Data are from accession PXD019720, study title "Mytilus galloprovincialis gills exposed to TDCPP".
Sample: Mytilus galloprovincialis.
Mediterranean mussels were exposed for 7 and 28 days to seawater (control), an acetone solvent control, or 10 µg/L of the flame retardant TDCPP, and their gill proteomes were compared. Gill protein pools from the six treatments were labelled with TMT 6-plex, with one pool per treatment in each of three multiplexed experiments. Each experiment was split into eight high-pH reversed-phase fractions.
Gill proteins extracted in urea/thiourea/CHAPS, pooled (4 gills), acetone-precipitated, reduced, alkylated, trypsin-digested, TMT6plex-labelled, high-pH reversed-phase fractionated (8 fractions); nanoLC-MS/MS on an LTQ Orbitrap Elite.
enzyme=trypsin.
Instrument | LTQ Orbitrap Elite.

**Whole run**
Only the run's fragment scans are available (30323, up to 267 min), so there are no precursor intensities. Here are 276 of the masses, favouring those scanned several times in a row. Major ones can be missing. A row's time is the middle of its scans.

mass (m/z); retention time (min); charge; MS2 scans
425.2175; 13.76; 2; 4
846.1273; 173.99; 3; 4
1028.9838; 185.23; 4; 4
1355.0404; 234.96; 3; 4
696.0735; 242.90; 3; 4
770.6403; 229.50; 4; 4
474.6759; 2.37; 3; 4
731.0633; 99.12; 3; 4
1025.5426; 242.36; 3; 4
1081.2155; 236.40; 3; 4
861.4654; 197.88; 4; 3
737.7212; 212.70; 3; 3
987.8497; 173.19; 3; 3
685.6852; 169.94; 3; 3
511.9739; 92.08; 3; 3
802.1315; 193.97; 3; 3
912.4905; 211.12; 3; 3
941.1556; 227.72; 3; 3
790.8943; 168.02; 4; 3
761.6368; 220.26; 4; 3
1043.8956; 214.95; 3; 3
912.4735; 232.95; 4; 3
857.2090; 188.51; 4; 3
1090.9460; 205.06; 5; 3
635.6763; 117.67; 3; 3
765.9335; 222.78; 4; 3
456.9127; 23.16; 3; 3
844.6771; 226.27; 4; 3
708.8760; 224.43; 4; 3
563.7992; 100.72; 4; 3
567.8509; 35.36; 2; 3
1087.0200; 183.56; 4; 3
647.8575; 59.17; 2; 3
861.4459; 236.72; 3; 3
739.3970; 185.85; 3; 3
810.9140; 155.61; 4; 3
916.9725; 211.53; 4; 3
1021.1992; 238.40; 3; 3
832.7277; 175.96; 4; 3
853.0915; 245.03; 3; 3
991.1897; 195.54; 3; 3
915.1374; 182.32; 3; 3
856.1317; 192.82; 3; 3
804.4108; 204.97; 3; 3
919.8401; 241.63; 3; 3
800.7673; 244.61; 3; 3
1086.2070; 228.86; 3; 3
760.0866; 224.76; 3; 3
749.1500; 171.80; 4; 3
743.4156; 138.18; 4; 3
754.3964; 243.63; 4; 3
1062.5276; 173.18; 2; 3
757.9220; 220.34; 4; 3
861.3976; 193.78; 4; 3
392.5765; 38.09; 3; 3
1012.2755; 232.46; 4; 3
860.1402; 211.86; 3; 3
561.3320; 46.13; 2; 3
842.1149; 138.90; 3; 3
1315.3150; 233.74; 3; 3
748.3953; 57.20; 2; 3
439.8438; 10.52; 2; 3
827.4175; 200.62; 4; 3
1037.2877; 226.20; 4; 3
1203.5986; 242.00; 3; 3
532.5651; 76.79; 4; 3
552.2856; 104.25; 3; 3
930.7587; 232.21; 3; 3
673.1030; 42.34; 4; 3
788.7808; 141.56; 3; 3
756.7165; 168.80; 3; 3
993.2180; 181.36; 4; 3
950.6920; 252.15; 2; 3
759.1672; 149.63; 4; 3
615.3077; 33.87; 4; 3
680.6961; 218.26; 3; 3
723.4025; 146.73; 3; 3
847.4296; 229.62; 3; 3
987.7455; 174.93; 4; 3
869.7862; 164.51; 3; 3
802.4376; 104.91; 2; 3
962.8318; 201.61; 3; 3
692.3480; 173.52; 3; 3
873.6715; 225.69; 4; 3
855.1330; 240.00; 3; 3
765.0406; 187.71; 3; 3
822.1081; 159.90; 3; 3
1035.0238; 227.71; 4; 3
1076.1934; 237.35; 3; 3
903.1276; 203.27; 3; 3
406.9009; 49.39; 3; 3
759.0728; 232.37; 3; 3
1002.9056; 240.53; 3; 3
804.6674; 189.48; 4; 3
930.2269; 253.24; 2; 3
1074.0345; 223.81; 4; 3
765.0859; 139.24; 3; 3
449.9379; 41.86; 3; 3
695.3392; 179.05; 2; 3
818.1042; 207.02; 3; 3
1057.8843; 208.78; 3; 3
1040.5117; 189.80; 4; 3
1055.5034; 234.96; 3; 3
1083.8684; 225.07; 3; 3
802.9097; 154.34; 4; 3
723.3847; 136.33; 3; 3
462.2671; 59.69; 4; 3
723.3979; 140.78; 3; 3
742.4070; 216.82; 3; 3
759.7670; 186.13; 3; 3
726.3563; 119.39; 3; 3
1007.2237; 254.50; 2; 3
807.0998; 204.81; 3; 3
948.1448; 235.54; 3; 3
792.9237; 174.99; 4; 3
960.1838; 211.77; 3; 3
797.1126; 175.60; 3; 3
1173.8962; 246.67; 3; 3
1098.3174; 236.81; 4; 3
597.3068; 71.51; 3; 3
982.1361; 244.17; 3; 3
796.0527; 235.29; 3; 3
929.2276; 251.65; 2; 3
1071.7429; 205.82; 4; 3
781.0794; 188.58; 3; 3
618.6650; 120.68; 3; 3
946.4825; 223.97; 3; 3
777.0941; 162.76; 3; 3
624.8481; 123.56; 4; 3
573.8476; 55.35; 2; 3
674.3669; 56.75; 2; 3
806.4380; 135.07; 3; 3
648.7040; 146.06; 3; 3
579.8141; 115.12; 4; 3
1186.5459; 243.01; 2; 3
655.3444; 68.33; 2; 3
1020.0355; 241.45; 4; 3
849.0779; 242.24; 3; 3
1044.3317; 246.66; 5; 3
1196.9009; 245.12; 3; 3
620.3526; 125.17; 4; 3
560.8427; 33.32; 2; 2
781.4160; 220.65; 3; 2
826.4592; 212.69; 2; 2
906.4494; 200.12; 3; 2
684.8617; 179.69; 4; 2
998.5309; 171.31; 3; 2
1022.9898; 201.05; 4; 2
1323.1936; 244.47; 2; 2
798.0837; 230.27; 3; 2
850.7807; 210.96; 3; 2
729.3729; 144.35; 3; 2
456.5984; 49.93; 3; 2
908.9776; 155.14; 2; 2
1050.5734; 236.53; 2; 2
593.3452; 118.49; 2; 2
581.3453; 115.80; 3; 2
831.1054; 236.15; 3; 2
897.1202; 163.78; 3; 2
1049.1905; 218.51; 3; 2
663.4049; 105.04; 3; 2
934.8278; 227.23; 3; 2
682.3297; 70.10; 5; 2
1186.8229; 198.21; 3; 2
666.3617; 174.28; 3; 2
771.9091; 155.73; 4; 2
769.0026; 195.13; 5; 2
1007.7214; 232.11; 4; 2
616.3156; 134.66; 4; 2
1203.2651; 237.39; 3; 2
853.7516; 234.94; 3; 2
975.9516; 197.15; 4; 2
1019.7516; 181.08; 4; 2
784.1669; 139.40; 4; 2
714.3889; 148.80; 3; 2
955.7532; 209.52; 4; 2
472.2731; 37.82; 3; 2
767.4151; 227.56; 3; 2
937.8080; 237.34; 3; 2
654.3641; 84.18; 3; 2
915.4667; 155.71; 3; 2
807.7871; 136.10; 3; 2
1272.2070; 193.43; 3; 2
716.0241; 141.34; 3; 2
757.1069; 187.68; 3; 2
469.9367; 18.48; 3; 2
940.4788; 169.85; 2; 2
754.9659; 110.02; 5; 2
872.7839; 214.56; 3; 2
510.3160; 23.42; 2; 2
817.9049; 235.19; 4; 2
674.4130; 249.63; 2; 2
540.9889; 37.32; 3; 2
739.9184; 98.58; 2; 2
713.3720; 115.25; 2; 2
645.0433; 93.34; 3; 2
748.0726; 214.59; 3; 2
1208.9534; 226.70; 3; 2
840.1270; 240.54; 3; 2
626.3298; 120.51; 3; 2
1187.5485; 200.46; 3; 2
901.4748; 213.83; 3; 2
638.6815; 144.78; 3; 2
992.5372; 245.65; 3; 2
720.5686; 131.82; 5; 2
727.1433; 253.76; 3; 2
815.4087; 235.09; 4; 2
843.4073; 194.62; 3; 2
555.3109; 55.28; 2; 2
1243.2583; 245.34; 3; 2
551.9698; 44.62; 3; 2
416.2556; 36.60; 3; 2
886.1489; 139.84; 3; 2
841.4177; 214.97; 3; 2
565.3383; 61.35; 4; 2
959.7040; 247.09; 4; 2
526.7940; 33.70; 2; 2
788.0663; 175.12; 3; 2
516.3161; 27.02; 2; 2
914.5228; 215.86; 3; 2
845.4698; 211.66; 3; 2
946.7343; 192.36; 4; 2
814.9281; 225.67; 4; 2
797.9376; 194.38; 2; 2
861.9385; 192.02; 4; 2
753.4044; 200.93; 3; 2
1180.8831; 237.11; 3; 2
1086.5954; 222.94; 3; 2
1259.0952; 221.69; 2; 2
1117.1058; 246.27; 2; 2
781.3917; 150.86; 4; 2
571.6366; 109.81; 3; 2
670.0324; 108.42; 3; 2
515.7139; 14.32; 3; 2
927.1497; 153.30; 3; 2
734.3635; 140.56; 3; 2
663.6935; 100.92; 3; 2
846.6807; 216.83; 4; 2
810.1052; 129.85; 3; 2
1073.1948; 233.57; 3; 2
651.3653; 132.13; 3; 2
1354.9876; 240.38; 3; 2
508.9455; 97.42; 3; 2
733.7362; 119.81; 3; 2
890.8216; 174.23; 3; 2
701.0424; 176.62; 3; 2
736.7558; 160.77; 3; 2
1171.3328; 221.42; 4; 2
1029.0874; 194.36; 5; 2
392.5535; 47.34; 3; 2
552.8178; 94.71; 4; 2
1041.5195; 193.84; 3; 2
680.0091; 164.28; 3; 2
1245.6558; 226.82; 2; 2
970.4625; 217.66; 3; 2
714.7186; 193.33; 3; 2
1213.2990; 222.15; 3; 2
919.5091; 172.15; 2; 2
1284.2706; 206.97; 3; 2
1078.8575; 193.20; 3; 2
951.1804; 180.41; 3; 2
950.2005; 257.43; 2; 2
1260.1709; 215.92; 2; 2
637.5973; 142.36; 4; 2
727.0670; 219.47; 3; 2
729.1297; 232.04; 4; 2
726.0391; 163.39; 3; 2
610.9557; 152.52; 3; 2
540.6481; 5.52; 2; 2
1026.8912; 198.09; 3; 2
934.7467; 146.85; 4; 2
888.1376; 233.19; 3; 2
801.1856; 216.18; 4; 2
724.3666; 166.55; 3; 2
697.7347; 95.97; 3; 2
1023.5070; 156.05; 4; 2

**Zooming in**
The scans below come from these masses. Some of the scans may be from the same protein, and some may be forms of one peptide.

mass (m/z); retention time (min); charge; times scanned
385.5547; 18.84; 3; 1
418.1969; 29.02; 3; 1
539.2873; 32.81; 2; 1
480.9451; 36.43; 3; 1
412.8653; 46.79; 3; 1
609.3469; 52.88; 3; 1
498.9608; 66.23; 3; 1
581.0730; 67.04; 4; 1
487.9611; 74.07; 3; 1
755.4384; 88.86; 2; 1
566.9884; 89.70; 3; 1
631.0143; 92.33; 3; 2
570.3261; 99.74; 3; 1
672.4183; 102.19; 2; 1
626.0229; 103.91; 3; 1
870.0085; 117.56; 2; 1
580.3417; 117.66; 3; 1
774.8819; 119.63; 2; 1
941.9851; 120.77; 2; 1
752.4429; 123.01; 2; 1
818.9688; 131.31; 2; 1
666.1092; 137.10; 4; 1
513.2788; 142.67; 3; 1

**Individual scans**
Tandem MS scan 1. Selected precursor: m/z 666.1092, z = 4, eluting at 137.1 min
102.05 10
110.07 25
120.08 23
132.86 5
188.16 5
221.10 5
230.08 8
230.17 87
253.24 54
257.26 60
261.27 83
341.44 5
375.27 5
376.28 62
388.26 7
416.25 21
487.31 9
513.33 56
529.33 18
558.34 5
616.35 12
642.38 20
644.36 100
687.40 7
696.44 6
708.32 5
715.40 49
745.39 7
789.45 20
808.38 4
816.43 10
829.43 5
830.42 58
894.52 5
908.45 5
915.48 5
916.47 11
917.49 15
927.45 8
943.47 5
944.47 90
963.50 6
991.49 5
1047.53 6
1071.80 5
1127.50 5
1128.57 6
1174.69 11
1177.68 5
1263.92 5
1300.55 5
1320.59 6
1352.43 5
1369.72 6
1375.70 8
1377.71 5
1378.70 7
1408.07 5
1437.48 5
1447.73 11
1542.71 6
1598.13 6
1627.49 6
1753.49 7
Assignments: 376.28: y1, 513.33: y2, 642.38: y3, 789.45: y4, 1047.53: y6, 416.25: b1, 529.33: b2, 644.36: b3, 715.40: b4, 830.42: b5, 944.47: b6, 388.26: a1, 687.40: a4, 916.47: a6, 230.08: N(deam)N internal, 487.31: EK(tmt) internal, 558.34: AEK(tmt) internal, 616.35: EK(tmt)E internal, 745.39: EK(tmt)EE internal, 102.05: Imm-E, 110.07: Imm-H, 120.08: Imm-F, 230.17: tag ion
ID: (tmt)-WLDAN(deam)NLAEK(tmt)EEFEHK(tmt), 0.85; else (tmt)-WLDANN(deam)LAEK(tmt)EEFEHK(tmt), 0.10
Localization is not certain.

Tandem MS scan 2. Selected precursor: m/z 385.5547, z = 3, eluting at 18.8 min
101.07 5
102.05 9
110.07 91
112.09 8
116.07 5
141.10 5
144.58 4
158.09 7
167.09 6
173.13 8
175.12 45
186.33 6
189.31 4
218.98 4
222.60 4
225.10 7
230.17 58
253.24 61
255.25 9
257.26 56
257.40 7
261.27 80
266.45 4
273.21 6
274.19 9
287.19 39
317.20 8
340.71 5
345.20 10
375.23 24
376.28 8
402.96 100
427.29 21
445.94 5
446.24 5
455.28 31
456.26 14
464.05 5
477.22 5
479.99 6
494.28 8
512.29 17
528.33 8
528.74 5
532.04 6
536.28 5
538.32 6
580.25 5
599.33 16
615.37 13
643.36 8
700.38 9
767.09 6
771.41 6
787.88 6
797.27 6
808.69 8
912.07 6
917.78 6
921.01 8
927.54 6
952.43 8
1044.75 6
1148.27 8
Assignments: 175.12: y1, 274.19: y2, 375.23: y3, 512.29: y4, 599.33: y5, 700.38: y6, 771.41: y7, 287.19: b1, 455.28: b3, 643.36: b5, 158.09: y1-17, 494.28: y4-18, 538.32: b4-18, 427.29: a3, 615.37: a5, 110.07: Imm-H, 112.09: Imm-R-17, 230.17: tag ion
ID: (tmt)-GPATSHTVR, 0.99

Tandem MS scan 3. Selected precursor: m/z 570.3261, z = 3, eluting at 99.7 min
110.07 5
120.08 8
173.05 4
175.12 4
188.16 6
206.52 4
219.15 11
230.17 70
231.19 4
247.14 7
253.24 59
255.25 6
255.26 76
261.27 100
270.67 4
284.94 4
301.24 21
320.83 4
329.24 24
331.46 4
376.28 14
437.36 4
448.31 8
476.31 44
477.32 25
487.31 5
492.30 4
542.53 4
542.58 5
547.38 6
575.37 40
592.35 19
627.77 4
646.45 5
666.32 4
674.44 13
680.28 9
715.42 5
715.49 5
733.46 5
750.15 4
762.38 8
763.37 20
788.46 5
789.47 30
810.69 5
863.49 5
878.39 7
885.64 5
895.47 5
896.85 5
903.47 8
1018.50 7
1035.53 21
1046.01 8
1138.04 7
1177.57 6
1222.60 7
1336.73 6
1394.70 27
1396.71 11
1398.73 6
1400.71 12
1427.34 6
Assignments: 376.28: y1, 477.32: y2, 592.35: y3, 1035.53: y7, 329.24: b1, 476.31: b2, 575.37: b3, 674.44: b4, 789.47: b5, 903.47: y6-17, 1018.50: y7-17, 301.24: a1, 448.31: a2, 547.38: a3, 646.45: a4, 120.08: Imm-F, 230.17: tag ion
ID: (tmt)-VFVVN(deam)GDRDTK(tmt), 0.90

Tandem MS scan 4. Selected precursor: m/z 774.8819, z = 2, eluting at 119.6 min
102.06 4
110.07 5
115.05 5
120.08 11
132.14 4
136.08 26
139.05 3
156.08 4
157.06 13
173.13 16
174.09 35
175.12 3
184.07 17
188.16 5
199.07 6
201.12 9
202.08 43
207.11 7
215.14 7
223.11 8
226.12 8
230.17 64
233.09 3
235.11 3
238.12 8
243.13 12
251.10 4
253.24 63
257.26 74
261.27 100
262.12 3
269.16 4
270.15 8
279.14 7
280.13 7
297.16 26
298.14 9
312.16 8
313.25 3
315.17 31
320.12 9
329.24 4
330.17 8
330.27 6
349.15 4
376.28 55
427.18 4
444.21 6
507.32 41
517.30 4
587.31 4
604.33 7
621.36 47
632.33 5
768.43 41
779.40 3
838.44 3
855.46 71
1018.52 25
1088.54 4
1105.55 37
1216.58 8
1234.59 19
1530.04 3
Assignments: 376.28: y1, 507.32: y2, 621.36: y3, 768.43: y4, 855.46: y5, 1018.52: y6, 1105.55: y7, 1234.59: y8, 202.08: b2, 315.17: b3, 444.21: b4, 604.33: y3-17, 838.44: y5-17, 1216.58: y8-18, 184.07: b2-18, 297.16: b3-18, 298.14: b3-17, 427.18: b4-17, 174.09: a2, 173.13: SL-28 internal, 201.12: SL internal, 207.11: SF-28 internal, 215.14: LE-28 internal, 223.11: SY-28 internal, 233.09: SY-18 internal, 235.11: SF internal, 243.13: LE internal, 251.10: SY internal, 262.12: FN internal, 312.16: SLE-18 internal, 330.17: SLE internal, 349.15: SFN internal, 102.06: Imm-E, 120.08: Imm-F, 136.08: Imm-Y, 230.17: tag ion
ID: NSLESYSFNMK(tmt), 0.99

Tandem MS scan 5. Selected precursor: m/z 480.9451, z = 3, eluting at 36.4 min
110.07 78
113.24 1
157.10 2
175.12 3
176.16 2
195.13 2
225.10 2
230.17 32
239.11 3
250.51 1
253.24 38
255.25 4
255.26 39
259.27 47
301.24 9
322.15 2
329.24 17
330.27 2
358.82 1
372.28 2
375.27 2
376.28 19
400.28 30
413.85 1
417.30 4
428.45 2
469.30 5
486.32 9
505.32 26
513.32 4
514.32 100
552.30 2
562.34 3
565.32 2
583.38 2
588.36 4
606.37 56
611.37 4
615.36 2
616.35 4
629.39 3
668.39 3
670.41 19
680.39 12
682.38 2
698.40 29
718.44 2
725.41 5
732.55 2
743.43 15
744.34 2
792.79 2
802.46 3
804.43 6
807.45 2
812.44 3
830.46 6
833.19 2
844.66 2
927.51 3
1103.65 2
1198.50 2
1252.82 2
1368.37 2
Assignments: 376.28: y1, 505.32: y2, 606.37: y3, 743.43: y4, 830.46: y5, 927.51: y6, 329.24: b1, 400.28: b2, 514.32: b3, 611.37: b4, 698.40: b5, 588.36: y3-18, 725.41: y4-18, 812.44: y5-18, 680.39: b5-18, 301.24: a1, 372.28: a2, 486.32: a3, 583.38: a4, 670.41: a5, 225.10: SH internal, 239.11: HT internal, 322.15: PSH internal, 110.07: Imm-H, 230.17: tag ion
ID: (tmt)-VANPSHTEK(tmt), 0.99

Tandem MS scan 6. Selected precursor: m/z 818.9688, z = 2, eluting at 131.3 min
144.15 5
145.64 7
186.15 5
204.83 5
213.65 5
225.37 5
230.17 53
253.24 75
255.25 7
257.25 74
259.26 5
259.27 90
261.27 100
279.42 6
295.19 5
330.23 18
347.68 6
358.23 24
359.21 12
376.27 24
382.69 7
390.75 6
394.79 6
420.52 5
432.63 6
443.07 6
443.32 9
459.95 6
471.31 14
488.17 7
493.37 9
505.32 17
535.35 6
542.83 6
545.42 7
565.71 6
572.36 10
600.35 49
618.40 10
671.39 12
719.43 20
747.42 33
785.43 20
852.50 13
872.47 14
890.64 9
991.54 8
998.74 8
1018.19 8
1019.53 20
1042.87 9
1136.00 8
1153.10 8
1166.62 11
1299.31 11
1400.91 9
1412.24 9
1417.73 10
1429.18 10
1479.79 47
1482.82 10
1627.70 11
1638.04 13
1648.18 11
Assignments: 376.27: y1, 505.32: y2, 618.40: y3, 852.50: y5, 1166.62: y8, 358.23: b1, 471.31: b2, 600.35: b3, 671.39: b4, 785.43: b5, 872.47: b6, 1019.53: b7, 330.23: a1, 443.32: a2, 572.36: a3, 991.54: a7, 230.17: tag ion
ID: (tmt)-QLEANSFLEK(tmt), 0.99

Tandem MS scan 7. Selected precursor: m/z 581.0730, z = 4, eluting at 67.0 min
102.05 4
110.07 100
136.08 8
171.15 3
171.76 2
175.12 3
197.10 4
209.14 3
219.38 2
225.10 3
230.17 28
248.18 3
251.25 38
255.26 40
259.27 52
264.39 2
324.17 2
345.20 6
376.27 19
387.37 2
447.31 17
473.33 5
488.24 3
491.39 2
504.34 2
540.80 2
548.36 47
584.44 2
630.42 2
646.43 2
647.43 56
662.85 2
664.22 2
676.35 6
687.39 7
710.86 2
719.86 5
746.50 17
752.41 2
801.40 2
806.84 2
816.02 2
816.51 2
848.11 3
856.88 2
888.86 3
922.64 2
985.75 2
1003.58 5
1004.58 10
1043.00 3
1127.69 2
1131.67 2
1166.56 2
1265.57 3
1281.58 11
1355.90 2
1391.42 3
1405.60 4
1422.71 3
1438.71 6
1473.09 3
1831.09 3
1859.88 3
Assignments: 376.27: y1, 447.31: y2, 548.36: y3, 647.43: y4, 746.50: y5, 345.20: b1, 816.51: b3, 676.35: b7(2+), 1438.71: b8, 719.86: b8(2+), 801.40: y12-18(2+), 710.86: b8-18(2+), 197.10: SH-28 internal, 225.10: SH internal, 324.17: SHV internal, 102.05: Imm-E, 110.07: Imm-H, 136.08: Imm-Y, 230.17: tag ion
ID: (tmt)-DK(tmt)NEYNESHVVTAK(tmt), 0.99

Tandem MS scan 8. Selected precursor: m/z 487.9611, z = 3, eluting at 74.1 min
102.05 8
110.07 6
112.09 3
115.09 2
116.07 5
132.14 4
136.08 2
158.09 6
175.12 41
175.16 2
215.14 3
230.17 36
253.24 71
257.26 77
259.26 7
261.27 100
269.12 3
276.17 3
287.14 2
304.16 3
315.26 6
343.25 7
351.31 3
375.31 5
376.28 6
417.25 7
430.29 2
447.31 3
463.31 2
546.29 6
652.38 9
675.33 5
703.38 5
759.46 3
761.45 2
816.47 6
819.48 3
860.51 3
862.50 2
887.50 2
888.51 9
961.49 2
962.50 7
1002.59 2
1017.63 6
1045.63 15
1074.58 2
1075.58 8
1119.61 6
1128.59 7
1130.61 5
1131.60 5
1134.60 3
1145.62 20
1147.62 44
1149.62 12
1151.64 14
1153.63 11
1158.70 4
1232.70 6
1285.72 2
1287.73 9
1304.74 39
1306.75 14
Assignments: 175.12: y1, 304.16: y2, 417.25: y3, 546.29: y4, 675.33: y5, 1119.61: y7, 343.25: b1, 430.29: b2, 1045.63: b5, 1158.70: b6, 158.09: y1-17, 287.14: y2-17, 315.26: a1, 1017.63: a5, 102.05: Imm-E, 112.09: Imm-R-17, 230.17: tag ion
ID: (tmt)-LSK(tmt)EEIER, 0.98

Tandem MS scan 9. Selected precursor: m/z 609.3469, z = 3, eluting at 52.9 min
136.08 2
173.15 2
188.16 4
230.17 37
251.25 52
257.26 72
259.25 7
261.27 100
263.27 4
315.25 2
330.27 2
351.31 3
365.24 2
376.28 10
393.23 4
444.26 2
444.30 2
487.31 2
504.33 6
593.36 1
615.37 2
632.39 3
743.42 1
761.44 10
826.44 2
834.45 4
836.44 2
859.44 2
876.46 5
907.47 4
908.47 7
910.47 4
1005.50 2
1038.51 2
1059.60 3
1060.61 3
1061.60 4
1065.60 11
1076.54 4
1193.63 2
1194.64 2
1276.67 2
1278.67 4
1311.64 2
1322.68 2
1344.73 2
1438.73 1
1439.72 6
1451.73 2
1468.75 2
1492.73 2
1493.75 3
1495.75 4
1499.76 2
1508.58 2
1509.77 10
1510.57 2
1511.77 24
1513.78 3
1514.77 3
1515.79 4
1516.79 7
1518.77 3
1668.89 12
Assignments: 376.28: y1, 504.33: y2, 632.39: y3, 761.44: y4, 876.46: y5, 1005.50: y6, 1076.54: y7, 393.23: b1, 1065.60: b5, 1194.64: b6, 1322.68: b7, 487.31: y2-17, 615.37: y3-17, 743.42: y4-18, 859.44: y5-17, 365.24: a1, 136.08: Imm-Y, 230.17: tag ion
ID: (tmt)-YK(tmt)AEDEQQK(tmt), 0.90

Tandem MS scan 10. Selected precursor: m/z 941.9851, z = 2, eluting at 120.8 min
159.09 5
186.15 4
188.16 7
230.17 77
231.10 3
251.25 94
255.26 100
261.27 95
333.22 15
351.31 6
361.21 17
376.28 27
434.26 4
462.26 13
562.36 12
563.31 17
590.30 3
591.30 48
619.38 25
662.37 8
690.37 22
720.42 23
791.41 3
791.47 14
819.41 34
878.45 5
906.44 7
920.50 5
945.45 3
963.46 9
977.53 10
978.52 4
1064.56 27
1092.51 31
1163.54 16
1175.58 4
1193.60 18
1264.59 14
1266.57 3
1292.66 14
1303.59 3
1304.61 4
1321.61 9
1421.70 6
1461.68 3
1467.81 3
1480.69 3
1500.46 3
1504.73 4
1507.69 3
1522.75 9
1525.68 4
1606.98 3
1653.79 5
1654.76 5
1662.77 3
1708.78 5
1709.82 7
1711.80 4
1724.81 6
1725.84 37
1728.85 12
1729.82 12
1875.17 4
Assignments: 376.28: y1, 562.36: y2, 619.38: y3, 720.42: y4, 791.47: y5, 920.50: y6, 977.53: y7, 1064.56: y8, 1193.60: y9, 1292.66: y10, 1421.70: y11, 1522.75: y12, 361.21: b1, 462.26: b2, 591.30: b3, 690.37: b4, 819.41: b5, 906.44: b6, 963.46: b7, 1092.51: b8, 1163.54: b9, 1264.59: b10, 1321.61: b11, 1507.69: b12, 1175.58: y9-18, 945.45: b7-18, 333.22: a1, 434.26: a2, 563.31: a3, 662.37: a4, 791.41: a5, 878.45: a6, 231.10: TE internal, 159.09: Imm-W, 230.17: tag ion
ID: (tmt)-MTEVESGEATGWK(tmt), 0.99

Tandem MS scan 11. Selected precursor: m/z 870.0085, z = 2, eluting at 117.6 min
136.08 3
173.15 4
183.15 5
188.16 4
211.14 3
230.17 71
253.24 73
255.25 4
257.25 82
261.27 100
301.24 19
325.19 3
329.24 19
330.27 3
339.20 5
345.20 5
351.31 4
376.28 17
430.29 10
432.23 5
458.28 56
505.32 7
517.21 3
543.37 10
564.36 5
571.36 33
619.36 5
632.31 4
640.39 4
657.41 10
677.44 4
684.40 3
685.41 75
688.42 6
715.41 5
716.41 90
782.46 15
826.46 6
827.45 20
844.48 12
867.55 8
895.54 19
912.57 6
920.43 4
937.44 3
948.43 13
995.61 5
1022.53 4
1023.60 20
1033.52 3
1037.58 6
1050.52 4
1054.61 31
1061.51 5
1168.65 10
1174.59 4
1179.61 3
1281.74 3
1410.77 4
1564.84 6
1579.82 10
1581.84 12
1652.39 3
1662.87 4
Assignments: 376.28: y1, 505.32: y2, 619.36: y3, 716.41: y4, 844.48: y5, 1054.61: y7, 1168.65: y8, 1281.74: y9, 1410.77: y10, 329.24: b1, 458.28: b2, 571.36: b3, 685.41: b4, 782.46: b5, 895.54: b6, 1023.60: b7, 826.46: y5-18, 827.45: y5-17, 1037.58: y7-17, 301.24: a1, 430.29: a2, 543.37: a3, 657.41: a4, 867.55: a6, 995.61: a7, 183.15: PI-28 internal, 211.14: PI internal, 325.19: LNP internal, 339.20: PIQ internal, 230.17: tag ion
ID: (tmt)-VELNPIQPNEK(tmt), 0.99
Probable co-eluting peptide: (tmt)-DSLNC(cam)EIITSK(tmt) (2+, m/z 869.48): 432.23: b2, 564.36: y3, 677.44: y4, 948.43: b6, 1061.51: b7, 1174.59: b8

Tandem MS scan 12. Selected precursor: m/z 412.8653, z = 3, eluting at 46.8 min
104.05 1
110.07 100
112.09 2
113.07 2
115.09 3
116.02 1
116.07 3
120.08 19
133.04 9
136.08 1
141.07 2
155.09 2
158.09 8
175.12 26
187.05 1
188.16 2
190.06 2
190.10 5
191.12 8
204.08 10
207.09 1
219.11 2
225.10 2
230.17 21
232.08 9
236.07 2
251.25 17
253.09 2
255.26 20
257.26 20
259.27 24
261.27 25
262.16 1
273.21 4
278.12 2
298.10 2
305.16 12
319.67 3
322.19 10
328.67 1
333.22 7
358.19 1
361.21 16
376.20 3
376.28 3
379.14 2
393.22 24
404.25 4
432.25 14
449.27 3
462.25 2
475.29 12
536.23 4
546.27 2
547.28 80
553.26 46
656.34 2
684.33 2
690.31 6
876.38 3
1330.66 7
Assignments: 175.12: y1, 322.19: y2, 393.22: y3, 553.26: y4, 690.31: y5, 876.38: y7, 361.21: b1, 432.25: b2, 547.28: b3, 684.33: b4, 158.09: y1-17, 305.16: y2-17, 376.20: y3-17, 536.23: y4-17, 333.22: a1, 404.25: a2, 656.34: a4, 191.12: AF-28 internal, 204.08: C(cam)A-28 internal, 219.11: AF internal, 225.10: DH-28 internal, 232.08: C(cam)A internal, 253.09: DH internal, 298.10: HC(cam) internal, 379.14: C(cam)AF internal, 104.05: Imm-M, 110.07: Imm-H, 112.09: Imm-R-17, 120.08: Imm-F, 133.04: Imm-C(cam), 230.17: tag ion
ID: (tmt)-MADHC(cam)AFR, 0.99

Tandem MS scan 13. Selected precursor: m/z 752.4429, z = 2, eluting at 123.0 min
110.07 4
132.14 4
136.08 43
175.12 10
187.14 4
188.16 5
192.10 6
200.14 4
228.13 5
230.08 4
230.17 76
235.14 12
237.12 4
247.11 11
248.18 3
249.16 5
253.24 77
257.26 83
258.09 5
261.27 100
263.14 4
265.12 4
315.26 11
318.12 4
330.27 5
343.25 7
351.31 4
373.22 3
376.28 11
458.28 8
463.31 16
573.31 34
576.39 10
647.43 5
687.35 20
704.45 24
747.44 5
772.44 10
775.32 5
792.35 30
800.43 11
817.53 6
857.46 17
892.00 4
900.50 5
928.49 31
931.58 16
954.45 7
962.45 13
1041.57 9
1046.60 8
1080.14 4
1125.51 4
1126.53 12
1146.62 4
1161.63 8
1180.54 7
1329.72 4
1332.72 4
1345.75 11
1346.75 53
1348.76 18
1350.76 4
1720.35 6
Assignments: 376.28: y1, 463.31: y2, 576.39: y3, 647.43: y4, 704.45: y5, 817.53: y6, 931.58: y7, 1046.60: y8, 1161.63: y9, 343.25: b1, 458.28: b2, 573.31: b3, 687.35: b4, 800.43: b5, 857.46: b6, 928.49: b7, 1041.57: b8, 315.26: a1, 772.44: a5, 900.50: a7, 230.17: tag ion
ID: (tmt)-IDDNLGAISK(tmt), 0.99

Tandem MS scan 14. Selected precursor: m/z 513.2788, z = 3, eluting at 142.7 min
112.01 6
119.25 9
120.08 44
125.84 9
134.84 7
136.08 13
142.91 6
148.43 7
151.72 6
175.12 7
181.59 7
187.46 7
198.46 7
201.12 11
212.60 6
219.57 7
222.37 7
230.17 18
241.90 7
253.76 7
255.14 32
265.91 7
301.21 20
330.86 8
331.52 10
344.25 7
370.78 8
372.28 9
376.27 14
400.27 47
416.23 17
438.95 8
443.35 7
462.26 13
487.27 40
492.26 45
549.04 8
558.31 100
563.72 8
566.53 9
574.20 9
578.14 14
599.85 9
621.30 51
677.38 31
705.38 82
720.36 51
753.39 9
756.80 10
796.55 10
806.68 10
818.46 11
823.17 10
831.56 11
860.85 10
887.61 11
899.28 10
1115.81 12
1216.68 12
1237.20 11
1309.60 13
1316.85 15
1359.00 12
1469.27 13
Assignments: 175.12: y1, 492.26: y4, 621.30: y5, 720.36: y6, 416.23: b2, 487.27: b3, 558.31: b4, 705.38: b5, 818.46: b6, 255.14: y2-17, 677.38: a5, 120.08: Imm-F, 136.08: Imm-Y, 230.17: tag ion
ID: (tmt)-DAAAFIVEGYPR, 0.98

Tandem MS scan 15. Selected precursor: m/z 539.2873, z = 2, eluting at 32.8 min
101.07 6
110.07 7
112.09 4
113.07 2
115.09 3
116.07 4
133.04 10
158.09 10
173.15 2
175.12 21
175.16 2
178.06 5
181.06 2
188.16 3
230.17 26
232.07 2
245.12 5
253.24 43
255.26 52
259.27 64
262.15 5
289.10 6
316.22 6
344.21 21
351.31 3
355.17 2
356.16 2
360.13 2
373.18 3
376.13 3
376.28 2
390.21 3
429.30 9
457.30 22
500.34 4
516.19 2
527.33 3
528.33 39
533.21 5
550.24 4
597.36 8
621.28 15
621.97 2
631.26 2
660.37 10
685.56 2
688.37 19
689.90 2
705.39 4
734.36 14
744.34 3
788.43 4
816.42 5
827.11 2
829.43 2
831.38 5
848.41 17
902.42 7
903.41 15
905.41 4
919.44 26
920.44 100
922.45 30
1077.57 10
Assignments: 175.12: y1, 262.15: y2, 390.21: y3, 550.24: y4, 621.28: y5, 734.36: y6, 344.21: b1, 457.30: b2, 528.33: b3, 688.37: b4, 816.42: b5, 158.09: y1-17, 245.12: y2-17, 373.18: y3-17, 533.21: y4-17, 316.22: a1, 429.30: a2, 500.34: a3, 660.37: a4, 788.43: a5, 1077.57: prec, 360.13: AC(cam)Q internal, 376.13: C(cam)QS internal, 101.07: Imm-Q, 112.09: Imm-R-17, 133.04: Imm-C(cam), 230.17: tag ion
ID: (tmt)-NLAC(cam)QSR, 0.99

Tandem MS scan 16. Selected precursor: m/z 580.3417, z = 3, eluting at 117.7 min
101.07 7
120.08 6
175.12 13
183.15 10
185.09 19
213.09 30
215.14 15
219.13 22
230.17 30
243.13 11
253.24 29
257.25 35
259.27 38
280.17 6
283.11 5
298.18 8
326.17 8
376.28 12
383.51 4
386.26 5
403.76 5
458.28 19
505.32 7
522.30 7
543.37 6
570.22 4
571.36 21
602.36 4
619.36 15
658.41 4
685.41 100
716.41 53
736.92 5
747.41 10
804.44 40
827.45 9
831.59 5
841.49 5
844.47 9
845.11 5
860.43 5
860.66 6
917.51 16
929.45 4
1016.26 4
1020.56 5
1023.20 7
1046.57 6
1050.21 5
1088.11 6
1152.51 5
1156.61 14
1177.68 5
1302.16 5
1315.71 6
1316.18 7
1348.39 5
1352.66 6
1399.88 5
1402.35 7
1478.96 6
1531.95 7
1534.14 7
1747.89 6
The same neutral mass as scan 11, at another charge and at about the same time. Recurring here: scan 11's b2, b3, b4, y1, y2, y3, y4 and y5.
Assignments: 376.28: y1, 505.32: y2, 619.36: y3, 716.41: y4, 844.47: y5, 458.28: b2, 571.36: b3, 685.41: b4, 827.45: y5-17, 543.37: a3, 101.07: Imm-Q, 230.17: tag ion
ID: (tmt)-VELNPIQPNEK(tmt), 0.99

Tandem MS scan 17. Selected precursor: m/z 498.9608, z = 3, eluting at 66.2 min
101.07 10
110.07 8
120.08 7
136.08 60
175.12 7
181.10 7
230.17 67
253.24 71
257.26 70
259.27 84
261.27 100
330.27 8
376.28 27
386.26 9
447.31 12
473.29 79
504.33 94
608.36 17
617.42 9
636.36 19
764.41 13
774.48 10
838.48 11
Assignments: 376.28: y1, 447.31: y2, 504.33: y3, 617.42: y4, 473.29: b2, 636.36: b3, 764.41: b4, 608.36: a3, 101.07: Imm-Q, 136.08: Imm-Y, 230.17: tag ion
ID: DK(tmt)YQNIGAK(tmt), 0.99

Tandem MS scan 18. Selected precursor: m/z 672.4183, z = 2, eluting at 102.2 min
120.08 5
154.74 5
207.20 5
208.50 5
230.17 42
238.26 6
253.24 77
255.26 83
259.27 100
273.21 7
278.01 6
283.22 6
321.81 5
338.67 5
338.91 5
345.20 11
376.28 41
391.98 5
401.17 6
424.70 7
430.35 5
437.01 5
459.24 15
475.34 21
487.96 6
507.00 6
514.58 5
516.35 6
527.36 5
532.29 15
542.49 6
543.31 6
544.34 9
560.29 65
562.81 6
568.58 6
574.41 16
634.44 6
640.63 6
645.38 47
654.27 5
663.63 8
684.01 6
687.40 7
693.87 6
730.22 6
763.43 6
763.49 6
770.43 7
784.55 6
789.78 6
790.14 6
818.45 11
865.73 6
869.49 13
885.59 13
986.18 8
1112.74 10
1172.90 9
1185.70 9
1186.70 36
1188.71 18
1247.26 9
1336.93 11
Assignments: 376.28: y1, 475.34: y2, 574.41: y3, 784.55: y5, 885.59: y6, 345.20: b1, 459.24: b2, 560.29: b3, 770.43: b5, 869.49: b6, 532.29: a3, 230.17: tag ion
ID: (tmt)-DNTLPVVK(tmt), 0.99

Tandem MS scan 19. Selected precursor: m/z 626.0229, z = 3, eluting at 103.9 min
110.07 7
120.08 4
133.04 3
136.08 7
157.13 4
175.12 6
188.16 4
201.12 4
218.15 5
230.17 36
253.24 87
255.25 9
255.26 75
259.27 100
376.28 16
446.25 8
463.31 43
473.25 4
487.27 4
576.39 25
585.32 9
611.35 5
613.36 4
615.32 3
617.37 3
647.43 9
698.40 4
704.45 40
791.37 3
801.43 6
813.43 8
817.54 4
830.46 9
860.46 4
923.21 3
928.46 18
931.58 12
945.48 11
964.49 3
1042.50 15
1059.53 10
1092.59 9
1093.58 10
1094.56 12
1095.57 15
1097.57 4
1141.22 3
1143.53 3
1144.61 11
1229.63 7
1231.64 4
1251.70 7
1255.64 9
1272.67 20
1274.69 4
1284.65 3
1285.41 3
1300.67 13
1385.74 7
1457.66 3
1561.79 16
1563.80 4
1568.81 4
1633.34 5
Compared with scan 13, this peptide measures about 372.18 Da heavier. Recurring here: scan 13's y1, y2, y3, y4, y5, y6 and y7. Shifted by that mass: scan 13's b2 to 830.46 (b5 here), b3 to 945.48 (b6 here), b4 to 1059.53 (b7 here), b6 to 1229.63 (b9 here), b7 to 1300.67 (b10 here).
Assignments: 376.28: y1, 463.31: y2, 576.39: y3, 647.43: y4, 704.45: y5, 817.54: y6, 931.58: y7, 446.25: b2, 830.46: b5, 945.48: b6, 473.25: b6(2+), 1059.53: b7, 1229.63: b9, 615.32: b9(2+), 1300.67: b10, 1144.61: y9-17, 585.32: b3-17, 698.40: b4-17, 813.43: b5-17, 928.46: b6-17, 1042.50: b7-17, 1272.67: a10, 230.17: tag ion
ID: (tmt)-TDRIDDNLGAISK(tmt), 0.99

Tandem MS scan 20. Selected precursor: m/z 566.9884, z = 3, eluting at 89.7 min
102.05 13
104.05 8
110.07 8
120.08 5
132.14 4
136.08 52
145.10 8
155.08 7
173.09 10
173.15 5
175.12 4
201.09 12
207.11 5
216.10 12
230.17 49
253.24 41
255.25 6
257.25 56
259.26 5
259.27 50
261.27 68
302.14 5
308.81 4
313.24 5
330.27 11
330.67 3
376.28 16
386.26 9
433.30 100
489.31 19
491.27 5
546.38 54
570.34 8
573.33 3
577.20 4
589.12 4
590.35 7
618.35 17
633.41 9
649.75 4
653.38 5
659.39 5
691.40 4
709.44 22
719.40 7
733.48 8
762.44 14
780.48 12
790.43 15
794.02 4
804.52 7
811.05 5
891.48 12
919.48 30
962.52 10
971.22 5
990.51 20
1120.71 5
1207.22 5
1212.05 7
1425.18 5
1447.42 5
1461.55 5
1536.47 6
Assignments: 376.28: y1, 433.30: y2, 546.38: y3, 709.44: y4, 780.48: y5, 489.31: b2, 618.35: b3, 719.40: b4, 790.43: b5, 919.48: b6, 990.51: b7, 590.35: a3, 762.44: a5, 891.48: a6, 962.52: a7, 145.10: TA-28 internal, 155.08: TA-18 internal, 173.09: TA internal, 201.09: AE internal, 302.14: ETA internal, 659.39: K(tmt)ETA internal, 102.05: Imm-E, 104.05: Imm-M, 136.08: Imm-Y, 230.17: tag ion
ID: MK(tmt)ETAEAYLGK(tmt), 0.99

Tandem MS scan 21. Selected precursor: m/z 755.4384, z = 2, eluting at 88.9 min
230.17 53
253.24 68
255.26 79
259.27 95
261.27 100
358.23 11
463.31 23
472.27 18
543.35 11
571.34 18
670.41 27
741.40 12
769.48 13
Assignments: 463.31: y2, 741.40: y4, 358.23: b1, 472.27: b2, 571.34: b3, 670.41: b4, 769.48: b5, 543.35: a3, 230.17: tag ion
ID: (tmt)-QNVVVYDSK(tmt), 0.99

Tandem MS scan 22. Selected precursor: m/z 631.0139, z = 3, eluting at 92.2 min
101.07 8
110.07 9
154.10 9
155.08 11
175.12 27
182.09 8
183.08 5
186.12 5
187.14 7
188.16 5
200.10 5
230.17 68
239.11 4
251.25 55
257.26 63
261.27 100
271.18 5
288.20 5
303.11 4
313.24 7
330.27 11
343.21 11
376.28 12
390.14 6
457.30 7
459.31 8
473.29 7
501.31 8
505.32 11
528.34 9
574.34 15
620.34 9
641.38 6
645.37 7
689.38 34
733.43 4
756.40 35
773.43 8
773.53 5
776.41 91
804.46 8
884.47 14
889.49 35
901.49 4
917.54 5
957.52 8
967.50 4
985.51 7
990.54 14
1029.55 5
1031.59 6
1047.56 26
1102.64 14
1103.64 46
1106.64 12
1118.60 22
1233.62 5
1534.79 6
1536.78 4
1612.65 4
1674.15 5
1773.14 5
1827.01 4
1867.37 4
Assignments: 175.12: y1, 288.20: y2, 501.31: y4, 689.38: y6, 776.41: y7, 889.49: y8, 990.54: y9, 1047.56: y10, 1118.60: y11, 1233.62: y12, 200.10: b2, 773.43: b5, 901.49: b7, 271.18: y2-17, 1029.55: y10-18, 182.09: b2-18, 183.08: b2-17, 641.38: b4-17, 756.40: b5-17, 884.47: b7-17, 985.51: b8-17, 101.07: a1, 303.11: GMN internal, 390.14: SGMN internal, 574.34: TK(tmt)D internal, 645.37: ATK(tmt)D internal, 230.17: tag ion
ID: QATK(tmt)DAGTISGMNVLR, 0.99

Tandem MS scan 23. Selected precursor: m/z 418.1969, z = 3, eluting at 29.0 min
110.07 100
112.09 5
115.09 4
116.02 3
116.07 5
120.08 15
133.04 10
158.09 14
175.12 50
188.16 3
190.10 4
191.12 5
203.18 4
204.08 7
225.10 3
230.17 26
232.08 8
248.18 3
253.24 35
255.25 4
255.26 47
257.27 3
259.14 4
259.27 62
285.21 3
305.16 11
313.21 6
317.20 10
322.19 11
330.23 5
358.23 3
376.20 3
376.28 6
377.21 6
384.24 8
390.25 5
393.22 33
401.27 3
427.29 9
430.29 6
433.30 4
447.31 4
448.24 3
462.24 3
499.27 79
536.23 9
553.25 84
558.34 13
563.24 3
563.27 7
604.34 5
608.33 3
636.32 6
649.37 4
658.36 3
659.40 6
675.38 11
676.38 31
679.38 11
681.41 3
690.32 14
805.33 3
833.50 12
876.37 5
Compared with scan 12, this peptide measures about 15.99 Da heavier. Recurring here: that scan's y1, y2, y3, y4, y5 and y7. Shifted by that mass: scan 12's b1 to 377.21, b2 to 448.24, b3 to 563.27.
Assignments: 175.12: y1, 322.19: y2, 393.22: y3, 553.25: y4, 690.32: y5, 805.33: y6, 876.37: y7, 377.21: b1, 448.24: b2, 563.27: b3, 158.09: y1-17, 305.16: y2-17, 376.20: y3-17, 536.23: y4-17, 384.24: b2-64, 499.27: b3-64, 204.08: C(cam)A-28 internal, 232.08: C(cam)A internal, 110.07: Imm-H, 112.09: Imm-R-17, 120.08: Imm-F, 133.04: Imm-C(cam), 230.17: tag ion
ID: (tmt)-M(ox)ADHC(cam)AFR, 0.99

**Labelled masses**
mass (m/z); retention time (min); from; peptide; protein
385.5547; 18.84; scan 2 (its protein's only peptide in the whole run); (tmt)-GPATSHTVR; Fibronectin type-III domain-containing protein (A0A8B6HQB7) (rests on one peptide)
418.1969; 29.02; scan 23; (tmt)-M(ox)ADHC(cam)AFR; Uncharacterized protein (A0A8B6BYF3)
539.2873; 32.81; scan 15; (tmt)-NLAC(cam)QSR; Uncharacterized protein (A0A8B6BYF3)
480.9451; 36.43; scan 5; (tmt)-VANPSHTEK(tmt); adenylate kinase (A0A8B6BEU5)
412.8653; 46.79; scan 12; (tmt)-MADHC(cam)AFR; Uncharacterized protein (A0A8B6BYF3)
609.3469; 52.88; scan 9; (tmt)-YK(tmt)AEDEQQK(tmt); Heat shock 70kDa protein 1/8 (A0A8B6E734)
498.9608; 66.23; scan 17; DK(tmt)YQNIGAK(tmt); Chaperonin GroEL (A0A8B6GSX9)
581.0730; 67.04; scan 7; (tmt)-DK(tmt)NEYNESHVVTAK(tmt); Serine/threonine/tyrosine-interacting-like protein 1 (A0A8B6C3Y7)
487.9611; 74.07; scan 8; (tmt)-LSK(tmt)EEIER; Heat shock 70kDa protein 1/8 (A0A8B6E734)
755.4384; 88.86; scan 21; (tmt)-QNVVVYDSK(tmt); Serine/threonine/tyrosine-interacting-like protein 1 (A0A8B6C3Y7)
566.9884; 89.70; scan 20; MK(tmt)ETAEAYLGK(tmt); Heat shock 70kDa protein 1/8 (A0A8B6E734)
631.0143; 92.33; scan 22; QATK(tmt)DAGTISGMNVLR; Heat shock 70kDa protein 1/8 (A0A8B6E734)
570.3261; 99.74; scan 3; (tmt)-VFVVN(deam)GDRDTK(tmt); adenylate kinase (A0A8B6BEU5)
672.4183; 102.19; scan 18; (tmt)-DNTLPVVK(tmt); adenylate kinase (A0A8B6BEU5)
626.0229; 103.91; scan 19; (tmt)-TDRIDDNLGAISK(tmt); adenylate kinase (A0A8B6BEU5)
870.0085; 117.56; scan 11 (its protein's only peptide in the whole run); (tmt)-VELNPIQPNEK(tmt); Thymosin beta (A0A8B6DGC1) (rests on one peptide)
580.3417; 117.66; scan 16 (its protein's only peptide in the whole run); (tmt)-VELNPIQPNEK(tmt); Thymosin beta (A0A8B6DGC1) (rests on one peptide)
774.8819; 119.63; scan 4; NSLESYSFNMK(tmt); Heat shock 70kDa protein 1/8 (A0A8B6E734)
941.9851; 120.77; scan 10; (tmt)-MTEVESGEATGWK(tmt); Uncharacterized protein (A0A8B6G9E9)
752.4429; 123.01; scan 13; (tmt)-IDDNLGAISK(tmt); adenylate kinase (A0A8B6BEU5)
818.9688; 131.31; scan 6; (tmt)-QLEANSFLEK(tmt); 20S proteasome subunit alpha 1 (A0A8B6F3A2)
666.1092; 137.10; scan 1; (tmt)-WLDAN(deam)NLAEK(tmt)EEFEHK(tmt) (site uncertain); Heat shock 70kDa protein 1/8 (A0A8B6E734)
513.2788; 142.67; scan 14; (tmt)-DAAAFIVEGYPR; adenylate kinase (A0A8B6BEU5)

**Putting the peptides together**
- Scans 1, 4, 8, 9, 20 and 22: 6 peptides of Heat shock 70kDa protein 1/8 (MGAL_10B072421, A0A8B6E734). These scans cover residues 128-138, 157-172, 511-518, 526-534, 541-551 and 581-596 of its 654 residues.
- Scans 3, 5, 13, 14, 18 and 19: 6 peptides of adenylate kinase (MGAL_10B065799, A0A8B6BEU5). These scans cover residues 318-330, 337-344, 352-362, 528-539 and 669-677 of its 1080 residues.
- Scans 7 and 21: 2 peptides of Serine/threonine/tyrosine-interacting-like protein 1 (MGAL_10B083836, A0A8B6C3Y7). These scans cover residues 56-69 and 91-99 of its 316 residues.
- Scans 12, 15 and 23: 2 peptides of Uncharacterized protein (MGAL_10B042003, A0A8B6BYF3). These scans cover residues 35-42 and 63-69 of its 114 residues.